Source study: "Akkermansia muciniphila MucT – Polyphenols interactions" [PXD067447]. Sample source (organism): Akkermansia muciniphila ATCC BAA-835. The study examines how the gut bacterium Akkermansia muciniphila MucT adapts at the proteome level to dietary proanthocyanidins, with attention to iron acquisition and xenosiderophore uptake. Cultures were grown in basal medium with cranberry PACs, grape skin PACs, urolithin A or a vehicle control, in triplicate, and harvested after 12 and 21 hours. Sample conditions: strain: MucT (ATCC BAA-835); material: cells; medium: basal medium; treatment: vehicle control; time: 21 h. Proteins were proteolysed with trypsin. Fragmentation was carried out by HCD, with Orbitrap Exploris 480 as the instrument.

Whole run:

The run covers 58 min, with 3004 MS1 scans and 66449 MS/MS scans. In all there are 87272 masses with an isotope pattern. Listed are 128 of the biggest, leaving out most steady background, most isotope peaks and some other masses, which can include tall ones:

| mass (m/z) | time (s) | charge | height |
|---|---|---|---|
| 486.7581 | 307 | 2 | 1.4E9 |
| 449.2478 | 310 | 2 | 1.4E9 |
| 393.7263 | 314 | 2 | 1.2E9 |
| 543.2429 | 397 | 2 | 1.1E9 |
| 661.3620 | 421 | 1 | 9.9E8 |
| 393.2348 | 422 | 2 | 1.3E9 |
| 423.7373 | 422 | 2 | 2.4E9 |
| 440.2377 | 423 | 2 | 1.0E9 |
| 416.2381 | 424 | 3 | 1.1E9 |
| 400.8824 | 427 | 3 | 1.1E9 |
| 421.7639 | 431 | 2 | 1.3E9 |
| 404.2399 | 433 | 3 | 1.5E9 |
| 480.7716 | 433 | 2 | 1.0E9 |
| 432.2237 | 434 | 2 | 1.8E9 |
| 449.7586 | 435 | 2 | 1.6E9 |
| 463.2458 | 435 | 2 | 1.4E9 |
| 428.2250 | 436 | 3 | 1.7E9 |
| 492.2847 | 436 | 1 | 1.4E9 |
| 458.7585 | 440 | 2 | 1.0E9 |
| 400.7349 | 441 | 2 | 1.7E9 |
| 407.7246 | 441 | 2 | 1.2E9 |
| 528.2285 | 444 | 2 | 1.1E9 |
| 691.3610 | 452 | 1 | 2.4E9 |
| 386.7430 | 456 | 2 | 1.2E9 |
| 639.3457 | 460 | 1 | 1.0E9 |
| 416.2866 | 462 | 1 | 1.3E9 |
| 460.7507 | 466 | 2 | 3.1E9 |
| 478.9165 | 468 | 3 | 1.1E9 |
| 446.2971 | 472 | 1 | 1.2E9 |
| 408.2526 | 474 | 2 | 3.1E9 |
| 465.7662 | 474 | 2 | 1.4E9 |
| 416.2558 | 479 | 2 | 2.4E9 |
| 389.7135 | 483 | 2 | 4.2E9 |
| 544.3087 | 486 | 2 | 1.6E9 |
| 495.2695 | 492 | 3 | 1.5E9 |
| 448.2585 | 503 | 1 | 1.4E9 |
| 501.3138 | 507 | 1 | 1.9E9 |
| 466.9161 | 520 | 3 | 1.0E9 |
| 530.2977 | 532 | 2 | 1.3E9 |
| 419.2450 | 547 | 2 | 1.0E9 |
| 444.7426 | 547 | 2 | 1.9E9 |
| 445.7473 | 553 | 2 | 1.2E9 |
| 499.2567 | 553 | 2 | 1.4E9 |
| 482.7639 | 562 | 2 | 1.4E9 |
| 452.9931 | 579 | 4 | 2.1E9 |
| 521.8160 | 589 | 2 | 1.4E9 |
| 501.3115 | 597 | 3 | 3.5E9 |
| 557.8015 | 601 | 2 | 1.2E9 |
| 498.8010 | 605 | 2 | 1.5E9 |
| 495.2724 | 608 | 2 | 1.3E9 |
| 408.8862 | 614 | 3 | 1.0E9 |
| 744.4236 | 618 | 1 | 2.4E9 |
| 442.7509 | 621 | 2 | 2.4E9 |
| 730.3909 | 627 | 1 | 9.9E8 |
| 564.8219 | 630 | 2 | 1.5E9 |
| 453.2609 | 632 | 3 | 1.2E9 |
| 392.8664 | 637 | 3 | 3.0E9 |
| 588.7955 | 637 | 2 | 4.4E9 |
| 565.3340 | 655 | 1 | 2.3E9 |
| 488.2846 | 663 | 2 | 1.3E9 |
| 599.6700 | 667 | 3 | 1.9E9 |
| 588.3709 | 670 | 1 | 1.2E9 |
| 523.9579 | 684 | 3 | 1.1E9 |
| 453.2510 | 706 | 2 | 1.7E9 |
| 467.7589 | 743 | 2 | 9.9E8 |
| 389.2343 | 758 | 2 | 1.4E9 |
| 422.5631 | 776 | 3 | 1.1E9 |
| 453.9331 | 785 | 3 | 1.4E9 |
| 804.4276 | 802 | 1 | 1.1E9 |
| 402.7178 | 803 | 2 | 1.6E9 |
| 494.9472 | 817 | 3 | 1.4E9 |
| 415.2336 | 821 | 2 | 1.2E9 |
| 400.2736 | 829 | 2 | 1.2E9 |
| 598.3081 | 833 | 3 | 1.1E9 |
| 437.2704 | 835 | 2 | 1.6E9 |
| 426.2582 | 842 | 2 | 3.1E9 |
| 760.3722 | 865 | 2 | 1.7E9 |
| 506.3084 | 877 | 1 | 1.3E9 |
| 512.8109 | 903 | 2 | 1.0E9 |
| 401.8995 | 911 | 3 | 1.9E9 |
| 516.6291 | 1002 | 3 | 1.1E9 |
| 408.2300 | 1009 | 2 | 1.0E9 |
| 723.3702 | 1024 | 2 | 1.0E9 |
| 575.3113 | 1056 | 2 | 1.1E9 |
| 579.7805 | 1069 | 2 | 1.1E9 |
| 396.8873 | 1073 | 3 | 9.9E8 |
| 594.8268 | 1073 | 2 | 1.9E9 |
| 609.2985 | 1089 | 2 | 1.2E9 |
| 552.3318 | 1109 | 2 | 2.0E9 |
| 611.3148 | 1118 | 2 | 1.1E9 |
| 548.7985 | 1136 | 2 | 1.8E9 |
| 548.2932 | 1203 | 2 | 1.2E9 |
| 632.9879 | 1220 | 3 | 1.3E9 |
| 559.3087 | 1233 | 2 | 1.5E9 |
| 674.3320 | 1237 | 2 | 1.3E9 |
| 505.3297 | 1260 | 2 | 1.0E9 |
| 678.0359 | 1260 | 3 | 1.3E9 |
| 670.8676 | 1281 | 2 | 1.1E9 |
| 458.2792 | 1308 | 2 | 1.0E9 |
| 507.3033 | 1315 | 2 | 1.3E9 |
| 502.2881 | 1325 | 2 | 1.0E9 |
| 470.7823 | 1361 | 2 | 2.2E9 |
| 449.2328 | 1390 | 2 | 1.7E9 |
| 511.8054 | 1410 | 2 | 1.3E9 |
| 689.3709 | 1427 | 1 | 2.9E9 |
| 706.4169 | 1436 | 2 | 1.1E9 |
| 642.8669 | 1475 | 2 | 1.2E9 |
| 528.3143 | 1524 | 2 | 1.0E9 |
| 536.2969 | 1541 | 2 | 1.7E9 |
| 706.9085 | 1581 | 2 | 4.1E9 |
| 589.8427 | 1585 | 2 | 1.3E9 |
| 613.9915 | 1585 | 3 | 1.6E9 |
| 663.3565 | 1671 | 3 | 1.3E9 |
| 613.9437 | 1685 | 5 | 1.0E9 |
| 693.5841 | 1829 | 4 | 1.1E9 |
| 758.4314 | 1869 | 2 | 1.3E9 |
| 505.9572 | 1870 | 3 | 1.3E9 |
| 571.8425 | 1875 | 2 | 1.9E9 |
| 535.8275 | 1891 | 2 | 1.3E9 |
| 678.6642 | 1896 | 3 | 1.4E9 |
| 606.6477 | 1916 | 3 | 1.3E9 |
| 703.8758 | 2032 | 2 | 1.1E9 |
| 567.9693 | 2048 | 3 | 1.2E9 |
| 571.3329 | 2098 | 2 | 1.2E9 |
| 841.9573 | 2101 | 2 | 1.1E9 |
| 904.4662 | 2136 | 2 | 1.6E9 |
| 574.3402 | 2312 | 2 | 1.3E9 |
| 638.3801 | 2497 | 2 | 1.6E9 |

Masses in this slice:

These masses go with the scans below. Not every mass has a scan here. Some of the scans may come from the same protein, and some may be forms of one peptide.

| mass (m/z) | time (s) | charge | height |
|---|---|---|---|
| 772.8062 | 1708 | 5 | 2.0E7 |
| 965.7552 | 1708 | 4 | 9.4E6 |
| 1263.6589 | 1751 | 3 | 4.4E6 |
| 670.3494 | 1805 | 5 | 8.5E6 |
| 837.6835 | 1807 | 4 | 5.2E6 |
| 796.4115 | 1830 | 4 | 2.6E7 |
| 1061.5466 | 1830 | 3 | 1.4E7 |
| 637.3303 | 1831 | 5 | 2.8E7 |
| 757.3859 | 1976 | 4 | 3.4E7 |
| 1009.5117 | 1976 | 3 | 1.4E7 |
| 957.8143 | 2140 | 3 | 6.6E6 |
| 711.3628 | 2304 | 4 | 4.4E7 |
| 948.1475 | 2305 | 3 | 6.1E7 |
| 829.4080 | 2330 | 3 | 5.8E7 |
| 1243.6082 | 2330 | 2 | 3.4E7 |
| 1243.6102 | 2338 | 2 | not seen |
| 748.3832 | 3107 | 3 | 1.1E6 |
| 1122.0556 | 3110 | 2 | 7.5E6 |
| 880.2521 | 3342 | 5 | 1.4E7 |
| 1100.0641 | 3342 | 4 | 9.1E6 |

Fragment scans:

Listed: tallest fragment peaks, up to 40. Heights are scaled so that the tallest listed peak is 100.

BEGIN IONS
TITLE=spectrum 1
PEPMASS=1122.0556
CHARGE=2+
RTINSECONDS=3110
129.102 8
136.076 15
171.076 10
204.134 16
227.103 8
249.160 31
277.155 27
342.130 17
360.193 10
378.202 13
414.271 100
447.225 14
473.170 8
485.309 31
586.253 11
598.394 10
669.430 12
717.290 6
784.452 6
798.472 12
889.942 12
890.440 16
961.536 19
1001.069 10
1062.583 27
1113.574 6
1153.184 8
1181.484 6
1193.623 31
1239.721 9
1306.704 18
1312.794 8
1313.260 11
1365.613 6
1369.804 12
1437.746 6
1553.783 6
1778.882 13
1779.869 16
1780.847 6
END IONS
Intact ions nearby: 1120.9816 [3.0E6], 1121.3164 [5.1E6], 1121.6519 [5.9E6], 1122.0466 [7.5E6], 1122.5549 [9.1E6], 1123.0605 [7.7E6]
Fragment assignments: 204.134 (y2 +GK); 414.271 (y4 +PL); 485.309 (y5 +A); 598.394 (y6 +L); 669.430 (y7 +A); 798.472 (y8 +E); 961.536 (y9 +Y); 1062.583 (y10 +T); 1193.623 (y11 +M); 1306.704 (y12 +L); 1437.746 (y13 +M); 1778.882 (y16 +PED); 889.942 (y16^2); 277.155 (b2 +LY); 378.202 (b3 +T); 129.102 (y1-H2O); 360.193 (b3-H2O); 447.225 (b4-H2O); 249.160 (a2); 227.103 (internal PE); 342.130 (internal PED); 473.170 (internal PEDM); 586.253 (internal PEDML); 717.290 (internal PEDMLM); 136.076 (Y immonium); 890.440 (y16^2 iso1)
Ranking:
- LYTSPEDMLMTYEALAPLGK, 99%
From: Fructose-bisphosphate aldolase (Amuc_0721, B2UQ23)

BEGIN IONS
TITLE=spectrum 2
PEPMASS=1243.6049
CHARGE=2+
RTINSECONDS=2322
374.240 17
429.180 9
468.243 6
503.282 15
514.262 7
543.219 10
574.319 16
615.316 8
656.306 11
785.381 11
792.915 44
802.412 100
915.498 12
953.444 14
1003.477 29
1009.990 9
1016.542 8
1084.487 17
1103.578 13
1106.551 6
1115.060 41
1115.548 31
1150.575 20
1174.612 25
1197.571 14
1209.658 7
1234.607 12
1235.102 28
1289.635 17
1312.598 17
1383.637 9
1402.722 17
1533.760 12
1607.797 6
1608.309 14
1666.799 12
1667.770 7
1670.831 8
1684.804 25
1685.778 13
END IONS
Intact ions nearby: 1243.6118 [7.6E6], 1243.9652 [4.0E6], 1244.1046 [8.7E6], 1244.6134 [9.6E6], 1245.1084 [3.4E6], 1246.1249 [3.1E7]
Fragment assignments: 374.240 (y3 +NLK); 503.282 (y4 +E); 574.319 (y5 +A); 802.412 (y7 +PM); 915.498 (y8 +L); 1016.542 (y9 +T); 1103.578 (y10 +S); 1174.612 (y11 +A); 1289.635 (y12 +D); 1402.722 (y13 +L); 1533.760 (y14 +M); 1670.831 (y15 +H); 1009.990 (y18^2 +FNS); 1115.060 (y20^2 +PL); 1150.575 (y21^2 +A); 468.243 (b5); 615.316 (b6 +F); 953.444 (b9 +NSH); 1084.487 (b10 +M); 1197.571 (b11 +L); 1312.598 (b12 +D); 1383.637 (b13 +A); 1684.804 (b16 +STL); 785.381 (y7-NH3); 1106.551 (y20-NH3^2); 1666.799 (b16-H2O); 1667.770 (b16-NH3); 1234.607 (parent-H2O^2); 1235.102 (parent-NH3^2); 429.180 (internal PMAE); 543.219 (internal PMAEN); 656.306 (internal PMAENL)
Ranking:
- GEAPLFNSHMLDASTLPMAENLK, 99%
From: Fructose-bisphosphate aldolase (Amuc_0721, B2UQ23)

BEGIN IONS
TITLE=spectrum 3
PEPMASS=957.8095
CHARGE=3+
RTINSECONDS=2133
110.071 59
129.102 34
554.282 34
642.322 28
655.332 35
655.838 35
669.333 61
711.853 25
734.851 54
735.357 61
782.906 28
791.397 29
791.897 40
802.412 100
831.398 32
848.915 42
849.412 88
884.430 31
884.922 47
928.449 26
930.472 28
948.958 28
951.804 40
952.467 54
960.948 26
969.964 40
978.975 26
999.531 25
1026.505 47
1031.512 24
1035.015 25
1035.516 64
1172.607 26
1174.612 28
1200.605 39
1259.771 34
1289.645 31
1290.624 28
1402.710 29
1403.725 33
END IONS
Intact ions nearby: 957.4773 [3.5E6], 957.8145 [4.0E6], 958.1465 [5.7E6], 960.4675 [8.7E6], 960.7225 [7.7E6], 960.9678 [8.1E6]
Fragment assignments: 802.412 (y7); 1174.612 (y11); 1289.645 (y12 +D); 1402.710 (y13 +L); 642.322 (b6); 999.531 (b9 +PLF); 1200.605 (b11 +NS); 669.333 (b12^2 +H); 734.851 (b13^2 +M); 791.397 (b14^2 +L); 848.915 (b15^2 +D); 884.430 (b16^2 +A); 1035.015 (b19^2 +STL); 129.102 (y1-H2O); 969.964 (b18-NH3^2); 1026.505 (b19-NH3^2); 1172.607 (a11); 951.804 (parent-NH3^3); 110.071 (H immonium); 735.357 (b13^2 iso1); 791.897 (b14^2 iso1); 849.412 (b15^2 iso1); 1035.516 (b19^2 iso1); 1403.725 (y13 iso1)
Ranking:
- VERGEAPLFNSHMLDASTLPMAENLK picked at isotope +1, 90%
From: Fructose-bisphosphate aldolase (Amuc_0721, B2UQ23)

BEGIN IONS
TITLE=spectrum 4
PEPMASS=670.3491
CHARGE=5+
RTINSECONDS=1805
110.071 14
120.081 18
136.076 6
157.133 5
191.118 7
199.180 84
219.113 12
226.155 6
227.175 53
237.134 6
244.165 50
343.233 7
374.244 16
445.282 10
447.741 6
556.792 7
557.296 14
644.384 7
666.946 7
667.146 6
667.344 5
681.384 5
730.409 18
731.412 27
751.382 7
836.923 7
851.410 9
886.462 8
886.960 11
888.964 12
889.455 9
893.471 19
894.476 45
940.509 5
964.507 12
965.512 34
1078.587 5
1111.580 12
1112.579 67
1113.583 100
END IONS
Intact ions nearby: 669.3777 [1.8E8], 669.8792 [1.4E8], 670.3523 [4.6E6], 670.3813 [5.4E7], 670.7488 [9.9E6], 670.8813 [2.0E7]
Fragment assignments: 940.509 (y16^2); 557.296 (y5-H2O); 666.946 (parent-NH3^5); 110.071 (H immonium); 120.081 (F immonium); 667.146 (parent-NH3^5 iso1); 667.344 (parent-NH3^5 iso2)
Ranking:
- HNVLVALHTDHCQPEHVDTFLRPLIAESR, 60%
From: Fructose-bisphosphate aldolase (Amuc_0721, B2UQ23), if the peptide is right
Probably mixed in: LIFAYSQATVPK [z=2] - 227.175 (b2); 244.165 (y2); 343.233 (y3); 374.244 (b3); 445.282 (b4); 730.409 (y7); 893.471 (y8); 894.476 (b8); 964.507 (y9); 1111.580 (y10)

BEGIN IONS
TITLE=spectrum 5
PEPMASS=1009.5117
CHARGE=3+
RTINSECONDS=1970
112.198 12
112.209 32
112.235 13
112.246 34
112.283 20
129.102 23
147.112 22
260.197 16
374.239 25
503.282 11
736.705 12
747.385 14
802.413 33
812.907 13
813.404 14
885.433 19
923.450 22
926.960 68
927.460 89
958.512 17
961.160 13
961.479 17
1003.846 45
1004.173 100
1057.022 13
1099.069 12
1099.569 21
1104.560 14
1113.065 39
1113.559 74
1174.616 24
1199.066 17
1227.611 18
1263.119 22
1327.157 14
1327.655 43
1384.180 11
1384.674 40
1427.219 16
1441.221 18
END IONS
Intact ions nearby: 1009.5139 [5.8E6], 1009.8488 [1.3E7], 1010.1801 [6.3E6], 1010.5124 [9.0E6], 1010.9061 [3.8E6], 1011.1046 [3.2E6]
Compared with scan 2, the neutral mass is about 540.32 Da heavier. Shared peaks include that scan's y3, y4, y7 and y11.
Fragment assignments: 147.112 (y1 +K); 260.197 (y2 +L); 374.239 (y3 +N); 503.282 (y4 +E); 802.413 (y7 +PMA); 1174.616 (y11); 747.385 (b13^2); 812.907 (b14^2 +M); 926.960 (b16^2 +LD); 1113.065 (b20^2); 1327.157 (b24^2); 1384.180 (b25^2 +N); 129.102 (y1-H2O); 927.460 (y17-H2O^2); 1104.560 (b20-NH3^2); 1003.846 (parent-NH3^3); 813.404 (b14^2 iso1); 1004.173 (parent-NH3^3 iso1); 1113.559 (b20^2 iso1); 1327.655 (b24^2 iso1)
Ranking:
- RVERGEAPLFNSHMLDASTLPMAENLK, 90%
From: Fructose-bisphosphate aldolase (Amuc_0721, B2UQ23)

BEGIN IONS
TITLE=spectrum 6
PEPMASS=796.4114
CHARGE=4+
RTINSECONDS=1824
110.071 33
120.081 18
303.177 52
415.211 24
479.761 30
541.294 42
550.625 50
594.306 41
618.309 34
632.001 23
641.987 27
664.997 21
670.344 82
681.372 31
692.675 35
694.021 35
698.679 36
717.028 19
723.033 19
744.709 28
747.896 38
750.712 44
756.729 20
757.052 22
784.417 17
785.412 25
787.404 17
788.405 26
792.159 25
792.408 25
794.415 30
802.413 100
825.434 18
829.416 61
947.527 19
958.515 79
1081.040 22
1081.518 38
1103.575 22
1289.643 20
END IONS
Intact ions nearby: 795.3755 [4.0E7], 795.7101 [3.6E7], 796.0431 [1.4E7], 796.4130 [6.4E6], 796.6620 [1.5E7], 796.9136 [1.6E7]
Compared with scan 2, the neutral mass is about 696.42 Da heavier. Recurring here: that scan's y7, y10 and y12.
Fragment assignments: 802.413 (y7); 1103.575 (y10 +STL); 1289.643 (y12 +DA); 829.416 (y23^3); 825.434 (b14^2); 550.625 (b14^3); 594.306 (b15^3 +M); 632.001 (b16^3 +L); 670.344 (b17^3 +D); 694.021 (b18^3 +A); 723.033 (b19^3 +S); 794.415 (b21^3 +TL); 747.896 (b13-H2O^2); 792.159 (parent-NH3^4); 110.071 (H immonium); 120.081 (F immonium); 792.408 (parent-NH3^4 iso1)
Ranking:
- RRVERGEAPLFNSHMLDASTLPMAENLK, 90%
From: Fructose-bisphosphate aldolase (Amuc_0721, B2UQ23)

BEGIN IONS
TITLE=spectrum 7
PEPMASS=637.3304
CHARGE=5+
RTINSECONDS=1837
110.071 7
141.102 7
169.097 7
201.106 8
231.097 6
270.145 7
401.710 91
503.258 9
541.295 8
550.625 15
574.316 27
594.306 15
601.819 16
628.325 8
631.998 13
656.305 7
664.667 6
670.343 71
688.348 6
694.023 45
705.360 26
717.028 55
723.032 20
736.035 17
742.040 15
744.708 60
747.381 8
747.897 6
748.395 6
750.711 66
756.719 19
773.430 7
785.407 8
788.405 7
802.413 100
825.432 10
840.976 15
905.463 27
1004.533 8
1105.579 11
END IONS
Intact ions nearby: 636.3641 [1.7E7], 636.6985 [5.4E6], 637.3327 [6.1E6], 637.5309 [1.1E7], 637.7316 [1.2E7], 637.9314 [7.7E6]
Same neutral mass as scan 6, at another charge and at about the same time. The peaks in common include that scan's b14^2, b14^3, b15^3, b16^3, b17^3, b18^3, b19^3 and y7.
Fragment assignments: 574.316 (y5); 705.360 (y6 +M); 802.413 (y7 +P); 401.710 (y7^2); 825.432 (b14^2); 550.625 (b14^3); 594.306 (b15^3 +M); 631.998 (b16^3 +L); 670.343 (b17^3 +D); 694.023 (b18^3 +A); 723.032 (b19^3 +S); 756.719 (b20^3 +T); 747.897 (b13-H2O^2); 748.395 (b13-NH3^2); 141.102 (internal AP-CO); 169.097 (internal AP); 656.305 (internal PMAENL); 110.071 (H immonium)
Ranking:
- RRVERGEAPLFNSHMLDASTLPMAENLK, 90%
From: Fructose-bisphosphate aldolase (Amuc_0721, B2UQ23)

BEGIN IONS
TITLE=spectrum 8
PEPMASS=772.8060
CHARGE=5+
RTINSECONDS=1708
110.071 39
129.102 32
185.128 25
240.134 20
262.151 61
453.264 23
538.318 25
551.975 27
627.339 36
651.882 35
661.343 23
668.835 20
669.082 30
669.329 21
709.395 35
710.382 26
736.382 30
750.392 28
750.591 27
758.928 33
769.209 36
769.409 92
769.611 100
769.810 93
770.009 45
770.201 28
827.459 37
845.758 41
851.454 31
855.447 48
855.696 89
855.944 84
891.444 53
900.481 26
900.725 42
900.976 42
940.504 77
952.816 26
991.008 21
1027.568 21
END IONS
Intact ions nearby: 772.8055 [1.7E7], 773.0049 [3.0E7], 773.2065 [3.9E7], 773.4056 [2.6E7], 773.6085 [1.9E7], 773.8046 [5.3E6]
Fragment assignments: 262.151 (y2 +SR); 651.882 (y11^2); 709.395 (y12^2 +D); 758.928 (y13^2 +V); 827.459 (y14^2 +H); 551.975 (y14^3); 940.504 (y16^2 +PE); 627.339 (y16^3); 845.758 (y21^3); 891.444 (y22^3 +H); 952.816 (y24^3 +AL); 185.128 (b2 +LA); 453.264 (b8^2); 538.318 (b10^2 +VA); 991.008 (b17^2); 769.209 (parent-H2O^5); 769.409 (parent-NH3^5); 110.071 (H immonium); 769.611 (parent-NH3^5 iso1); 769.810 (parent-NH3^5 iso2); 770.009 (parent-NH3^5 iso3)
Ranking:
- LAEKHNVLVALHTDHC[+71.0371]QPEHVDTFLRPLIAESR, 35%
From: Fructose-bisphosphate aldolase (Amuc_0721, B2UQ23), if the peptide is right

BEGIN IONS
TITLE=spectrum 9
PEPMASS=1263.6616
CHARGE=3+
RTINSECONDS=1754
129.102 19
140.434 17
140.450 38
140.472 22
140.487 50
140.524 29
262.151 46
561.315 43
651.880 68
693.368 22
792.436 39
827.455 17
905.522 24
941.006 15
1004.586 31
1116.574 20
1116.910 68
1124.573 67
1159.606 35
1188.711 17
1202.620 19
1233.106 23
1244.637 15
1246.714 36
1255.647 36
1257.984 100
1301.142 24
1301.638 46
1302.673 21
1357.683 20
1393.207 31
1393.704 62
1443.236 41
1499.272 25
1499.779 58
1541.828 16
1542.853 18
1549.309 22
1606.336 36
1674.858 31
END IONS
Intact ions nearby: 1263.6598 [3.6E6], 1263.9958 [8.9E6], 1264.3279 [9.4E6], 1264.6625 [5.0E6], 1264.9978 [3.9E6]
Fragment assignments: 262.151 (y2 +SR); 651.880 (y11^2); 827.455 (y14^2 +HVD); 1124.573 (y19^2); 1301.142 (y22^2 +HTD); 1357.683 (y23^2 +L); 1393.207 (y24^2 +A); 1499.272 (y26^2 +LV); 693.368 (b6); 792.436 (b7 +V); 905.522 (b8 +L); 1004.586 (b9 +V); 1188.711 (b11 +AL); 1541.828 (b14 +HTD); 561.315 (b5-H2O); 1257.984 (parent-NH3^3); 1301.638 (y22^2 iso1); 1393.704 (y24^2 iso1); 1499.779 (y26^2 iso1)
Ranking:
- LAEKHNVLVALHTDHCQPEHVDTFLRPLIAESR, 90%
From: Fructose-bisphosphate aldolase (Amuc_0721, B2UQ23)

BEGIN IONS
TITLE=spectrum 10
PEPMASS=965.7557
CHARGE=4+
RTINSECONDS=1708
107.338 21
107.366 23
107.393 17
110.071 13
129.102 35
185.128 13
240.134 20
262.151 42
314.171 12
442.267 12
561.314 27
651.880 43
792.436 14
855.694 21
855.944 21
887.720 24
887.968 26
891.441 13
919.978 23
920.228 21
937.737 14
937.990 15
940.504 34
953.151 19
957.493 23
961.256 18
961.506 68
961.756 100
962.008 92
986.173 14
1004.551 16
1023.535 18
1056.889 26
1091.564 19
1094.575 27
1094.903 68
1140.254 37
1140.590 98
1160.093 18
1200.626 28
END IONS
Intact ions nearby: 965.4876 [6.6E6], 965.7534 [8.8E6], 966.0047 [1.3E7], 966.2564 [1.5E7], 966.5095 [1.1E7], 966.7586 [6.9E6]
Fragment assignments: 262.151 (y2 +SR); 651.880 (y11^2); 940.504 (y16^2); 1091.564 (y18^2 +C[+71.0371]Q); 1160.093 (y19^2 +H); 891.441 (y22^3 +HTD); 1023.535 (y26^3); 1094.575 (y28^3 +NV); 1140.254 (y29^3 +H); 185.128 (b2 +LA); 314.171 (b3 +E); 442.267 (b4 +K); 792.436 (b7 +HNV); 561.314 (b5-H2O); 961.256 (parent-H2O^4); 961.506 (parent-NH3^4); 110.071 (H immonium); 961.756 (parent-NH3^4 iso1); 962.008 (parent-NH3^4 iso2); 1094.903 (y28^3 iso1); 1140.590 (y29^3 iso1)
Ranking:
- LAEKHNVLVALHTDHC[+71.0371]QPEHVDTFLRPLIAESR, 40%
From: Fructose-bisphosphate aldolase (Amuc_0721, B2UQ23), if the peptide is right

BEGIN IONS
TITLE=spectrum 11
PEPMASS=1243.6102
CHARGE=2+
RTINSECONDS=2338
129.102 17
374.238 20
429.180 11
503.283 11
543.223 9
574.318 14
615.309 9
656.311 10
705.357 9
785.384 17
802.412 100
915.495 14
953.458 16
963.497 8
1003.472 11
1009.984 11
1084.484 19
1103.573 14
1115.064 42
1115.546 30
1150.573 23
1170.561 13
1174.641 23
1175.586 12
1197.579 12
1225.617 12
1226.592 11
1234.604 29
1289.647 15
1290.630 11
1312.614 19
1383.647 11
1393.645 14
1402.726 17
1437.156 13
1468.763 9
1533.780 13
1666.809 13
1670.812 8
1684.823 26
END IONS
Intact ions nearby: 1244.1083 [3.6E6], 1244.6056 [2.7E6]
The same precursor as scan 2 and at about the same time. The peaks in common include that scan's y10, y12, y13, y14, y15, y18^2, y20^2 and y21^2.
Fragment assignments: 374.238 (y3 +NLK); 503.283 (y4 +E); 574.318 (y5 +A); 705.357 (y6 +M); 802.412 (y7 +P); 915.495 (y8 +L); 1103.573 (y10 +ST); 1289.647 (y12 +DA); 1402.726 (y13 +L); 1533.780 (y14 +M); 1670.812 (y15 +H); 1009.984 (y18^2 +FNS); 1115.064 (y20^2 +PL); 1150.573 (y21^2 +A); 615.309 (b6); 953.458 (b9 +NSH); 1084.484 (b10 +M); 1197.579 (b11 +L); 1312.614 (b12 +D); 1383.647 (b13 +A); 1684.823 (b16 +STL); 1170.561 (b22^2); 129.102 (y1-H2O); 785.384 (y7-NH3); 1666.809 (b16-H2O); 1234.604 (parent-H2O^2); 429.180 (internal PMAE); 543.223 (internal PMAEN); 656.311 (internal PMAENL)
Ranking:
- GEAPLFNSHMLDASTLPMAENLK, 99%
From: Fructose-bisphosphate aldolase (Amuc_0721, B2UQ23)

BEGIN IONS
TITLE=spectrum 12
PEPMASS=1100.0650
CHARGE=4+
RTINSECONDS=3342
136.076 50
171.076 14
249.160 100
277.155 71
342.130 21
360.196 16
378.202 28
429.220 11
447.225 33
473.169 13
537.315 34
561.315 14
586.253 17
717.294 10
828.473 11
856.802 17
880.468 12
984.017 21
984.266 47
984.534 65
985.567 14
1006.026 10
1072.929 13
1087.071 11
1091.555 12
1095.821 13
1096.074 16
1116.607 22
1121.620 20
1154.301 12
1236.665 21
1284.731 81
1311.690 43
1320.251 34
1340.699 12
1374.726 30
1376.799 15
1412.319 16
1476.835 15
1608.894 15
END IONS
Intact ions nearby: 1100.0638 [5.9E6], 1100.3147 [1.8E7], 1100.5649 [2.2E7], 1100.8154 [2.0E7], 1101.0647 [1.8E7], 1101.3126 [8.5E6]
Fragment assignments: 537.315 (y5); 828.473 (y7 +YK); 1121.620 (y10 +HGV); 561.315 (y10^2); 1087.071 (y20^2); 856.802 (y24^3); 277.155 (b2 +LY); 378.202 (b3 +T); 1374.726 (y13-NH3); 360.196 (b3-H2O); 447.225 (b4-H2O); 249.160 (a2); 342.130 (internal PED); 473.169 (internal PEDM); 586.253 (internal PEDML); 717.294 (internal PEDMLM); 136.076 (Y immonium)
Ranking:
- LYTSPEDMLMTYEALAPLGKFMLAATFGNVHGVYKPGHVK, 90%
From: Fructose-bisphosphate aldolase (Amuc_0721, B2UQ23)

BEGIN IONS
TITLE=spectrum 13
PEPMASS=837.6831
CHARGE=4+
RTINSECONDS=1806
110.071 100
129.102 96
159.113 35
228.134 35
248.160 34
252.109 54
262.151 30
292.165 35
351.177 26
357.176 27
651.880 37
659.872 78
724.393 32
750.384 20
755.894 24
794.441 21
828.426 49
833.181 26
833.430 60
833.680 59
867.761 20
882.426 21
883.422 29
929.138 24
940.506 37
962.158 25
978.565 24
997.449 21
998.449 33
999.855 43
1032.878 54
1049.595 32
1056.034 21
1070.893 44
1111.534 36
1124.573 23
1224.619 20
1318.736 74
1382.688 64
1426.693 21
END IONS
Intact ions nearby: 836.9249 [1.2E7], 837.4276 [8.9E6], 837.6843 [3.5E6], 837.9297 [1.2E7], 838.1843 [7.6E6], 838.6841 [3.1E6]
Relative to scan 9, this peptide measures about 441.26 Da lighter. Shared peaks include scan 9's y2, y11^2 and y19^2. Moved by the same mass: scan 9's b6 to 252.109 (b2 here), b7 to 351.177 (b3 here).
Fragment assignments: 262.151 (y2 +SR); 651.880 (y11^2); 940.506 (y16^2); 1056.034 (y18^2 +CQ); 1124.573 (y19^2 +H); 867.761 (y22^3 +HTD); 929.138 (y24^3 +AL); 962.158 (y25^3 +V); 999.855 (y26^3 +L); 1032.878 (y27^3 +V); 1070.893 (y28^3 +N); 252.109 (b2 +HN); 351.177 (b3 +V); 833.181 (parent-H2O^4); 833.430 (parent-NH3^4); 110.071 (H immonium); 833.680 (parent-NH3^4 iso1)
Ranking:
- HNVLVALHTDHCQPEHVDTFLRPLIAESR, 90%
From: Fructose-bisphosphate aldolase (Amuc_0721, B2UQ23)

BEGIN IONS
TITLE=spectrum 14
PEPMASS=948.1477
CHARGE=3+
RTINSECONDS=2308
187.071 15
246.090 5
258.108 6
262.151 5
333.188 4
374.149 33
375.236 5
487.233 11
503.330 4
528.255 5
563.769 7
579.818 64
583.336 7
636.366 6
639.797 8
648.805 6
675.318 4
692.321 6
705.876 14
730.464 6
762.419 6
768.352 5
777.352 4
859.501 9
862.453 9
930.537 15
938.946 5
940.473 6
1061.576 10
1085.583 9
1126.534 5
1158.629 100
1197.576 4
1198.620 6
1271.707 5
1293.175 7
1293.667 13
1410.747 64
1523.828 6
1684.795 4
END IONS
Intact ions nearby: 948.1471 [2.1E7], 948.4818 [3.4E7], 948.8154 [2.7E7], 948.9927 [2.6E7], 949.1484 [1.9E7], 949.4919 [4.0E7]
Compared with scan 11, this peptide measures about 356.22 Da heavier. The peaks in common include that scan's b11 and b16. Moved by the same mass: scan 11's y3 to 730.464 (y6 here), y4 to 859.501 (y7 here), y5 to 930.537 (y8 here), y6 to 1061.576 (y9 here), y7 to 1158.629 (y10 here).
Fragment assignments: 262.151 (y2 +SR); 375.236 (y3 +L); 503.330 (y4 +K); 730.464 (y6 +NL); 859.501 (y7 +E); 930.537 (y8 +A); 1061.576 (y9 +M); 1158.629 (y10 +P); 579.818 (y10^2); 1271.707 (y11 +L); 636.366 (y11^2); 1293.175 (y23^2); 187.071 (b2 +GE); 258.108 (b3 +A); 1197.576 (b11); 692.321 (b13^2 +DA); 1684.795 (b16 +STL); 777.352 (b15-H2O^2); 1293.667 (y23^2 iso1)
Ranking:
- GEAPLFNSHMLDASTLPMAENLKLSR, 99%
From: Fructose-bisphosphate aldolase (Amuc_0721, B2UQ23)

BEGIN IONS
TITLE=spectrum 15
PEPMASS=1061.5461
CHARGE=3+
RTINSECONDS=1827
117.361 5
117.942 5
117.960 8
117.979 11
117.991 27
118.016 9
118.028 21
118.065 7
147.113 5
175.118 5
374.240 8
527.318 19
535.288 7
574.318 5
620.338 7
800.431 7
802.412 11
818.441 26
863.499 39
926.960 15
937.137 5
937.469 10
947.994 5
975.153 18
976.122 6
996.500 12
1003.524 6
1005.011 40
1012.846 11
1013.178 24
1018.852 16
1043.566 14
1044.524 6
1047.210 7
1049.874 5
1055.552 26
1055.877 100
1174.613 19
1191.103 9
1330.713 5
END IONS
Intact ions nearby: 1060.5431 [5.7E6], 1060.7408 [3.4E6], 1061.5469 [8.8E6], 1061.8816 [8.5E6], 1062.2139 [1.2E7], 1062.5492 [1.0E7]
Against scan 5, the neutral mass is about 156.10 Da heavier. The peaks in common include scan 5's y1, y3, y7 and y11. Shifted by that mass, divided by the ion's charge: scan 5's b16^2 to 1005.011 (b17^2 here), b20^2 to 1191.103 (b21^2 here).
Fragment assignments: 147.113 (y1 +K); 374.240 (y3 +NL); 574.318 (y5 +AE); 802.412 (y7 +PM); 1174.613 (y11); 1005.011 (b17^2); 1191.103 (b21^2); 996.500 (b17-NH3^2); 1055.877 (parent-NH3^3)
Ranking:
- RRVERGEAPLFNSHMLDASTLPMAENLK, 60%
From: Fructose-bisphosphate aldolase (Amuc_0721, B2UQ23), if the peptide is right

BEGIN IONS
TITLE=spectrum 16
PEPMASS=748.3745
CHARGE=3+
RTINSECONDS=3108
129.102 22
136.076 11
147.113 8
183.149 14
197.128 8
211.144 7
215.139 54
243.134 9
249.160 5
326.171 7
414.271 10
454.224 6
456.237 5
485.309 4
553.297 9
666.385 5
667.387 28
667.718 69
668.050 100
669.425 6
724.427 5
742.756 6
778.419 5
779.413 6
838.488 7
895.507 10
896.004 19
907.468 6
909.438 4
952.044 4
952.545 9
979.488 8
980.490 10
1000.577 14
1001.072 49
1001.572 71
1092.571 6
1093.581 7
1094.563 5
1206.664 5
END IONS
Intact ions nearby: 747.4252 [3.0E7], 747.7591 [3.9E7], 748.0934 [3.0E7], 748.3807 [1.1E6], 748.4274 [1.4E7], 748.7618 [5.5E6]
Same neutral mass as scan 1, in a different charge state and at about the same time. Recurring here: scan 1's y4, y5 and y7.
Fragment assignments: 147.113 (y1 +K); 414.271 (y4 +PLG); 485.309 (y5 +A); 669.425 (y7 +AL); 129.102 (y1-H2O); 249.160 (a2); 136.076 (Y immonium)
Ranking:
- LYTSPEDMLMTYEALAPLGK, 60%
From: Fructose-bisphosphate aldolase (Amuc_0721, B2UQ23), if the peptide is right

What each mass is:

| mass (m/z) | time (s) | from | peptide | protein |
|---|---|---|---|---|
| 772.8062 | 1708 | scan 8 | LAEKHNVLVALHTDHC[+71.0371]QPEHVDTFLRPLIAESR (only a guess) | Fructose-bisphosphate aldolase (B2UQ23), if the peptide is right |
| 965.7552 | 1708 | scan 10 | LAEKHNVLVALHTDHC[+71.0371]QPEHVDTFLRPLIAESR (only a guess) | Fructose-bisphosphate aldolase (B2UQ23), if the peptide is right |
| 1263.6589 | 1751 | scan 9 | LAEKHNVLVALHTDHCQPEHVDTFLRPLIAESR | Fructose-bisphosphate aldolase (B2UQ23) |
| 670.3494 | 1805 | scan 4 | HNVLVALHTDHCQPEHVDTFLRPLIAESR (uncertain) | Fructose-bisphosphate aldolase (B2UQ23), if the peptide is right |
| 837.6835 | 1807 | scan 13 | HNVLVALHTDHCQPEHVDTFLRPLIAESR | Fructose-bisphosphate aldolase (B2UQ23) |
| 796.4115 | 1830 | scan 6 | RRVERGEAPLFNSHMLDASTLPMAENLK | Fructose-bisphosphate aldolase (B2UQ23) |
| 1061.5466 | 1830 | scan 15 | RRVERGEAPLFNSHMLDASTLPMAENLK (uncertain) | Fructose-bisphosphate aldolase (B2UQ23), if the peptide is right |
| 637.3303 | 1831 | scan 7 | RRVERGEAPLFNSHMLDASTLPMAENLK | Fructose-bisphosphate aldolase (B2UQ23) |
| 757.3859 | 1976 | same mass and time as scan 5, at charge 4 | RVERGEAPLFNSHMLDASTLPMAENLK | Fructose-bisphosphate aldolase (B2UQ23) |
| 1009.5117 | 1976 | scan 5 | RVERGEAPLFNSHMLDASTLPMAENLK | Fructose-bisphosphate aldolase (B2UQ23) |
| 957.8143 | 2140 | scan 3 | VERGEAPLFNSHMLDASTLPMAENLK picked at isotope +1 | Fructose-bisphosphate aldolase (B2UQ23) |
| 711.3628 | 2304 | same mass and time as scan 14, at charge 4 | GEAPLFNSHMLDASTLPMAENLKLSR | Fructose-bisphosphate aldolase (B2UQ23) |
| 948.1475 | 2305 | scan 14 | GEAPLFNSHMLDASTLPMAENLKLSR | Fructose-bisphosphate aldolase (B2UQ23) |
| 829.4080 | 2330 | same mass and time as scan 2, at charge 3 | GEAPLFNSHMLDASTLPMAENLK | Fructose-bisphosphate aldolase (B2UQ23) |
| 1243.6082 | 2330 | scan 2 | GEAPLFNSHMLDASTLPMAENLK | Fructose-bisphosphate aldolase (B2UQ23) |
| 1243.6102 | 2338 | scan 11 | GEAPLFNSHMLDASTLPMAENLK | Fructose-bisphosphate aldolase (B2UQ23) |
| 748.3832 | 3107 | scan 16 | LYTSPEDMLMTYEALAPLGK (uncertain) | Fructose-bisphosphate aldolase (B2UQ23), if the peptide is right |
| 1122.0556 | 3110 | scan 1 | LYTSPEDMLMTYEALAPLGK | Fructose-bisphosphate aldolase (B2UQ23) |
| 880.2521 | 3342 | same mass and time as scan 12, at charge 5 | LYTSPEDMLMTYEALAPLGKFMLAATFGNVHGVYKPGHVK | Fructose-bisphosphate aldolase (B2UQ23) |
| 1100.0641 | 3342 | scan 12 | LYTSPEDMLMTYEALAPLGKFMLAATFGNVHGVYKPGHVK | Fructose-bisphosphate aldolase (B2UQ23) |

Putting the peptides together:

- Scans 1, 2, 3, 5, 6, 7, 9, 11, 12, 13 and 14: 9 peptides of Fructose-bisphosphate aldolase (Amuc_0721, B2UQ23). These scans cover residues 82-145 and 182-221 of its 343 residues. Scans 4, 8, 10, 15 and 16 may belong here too.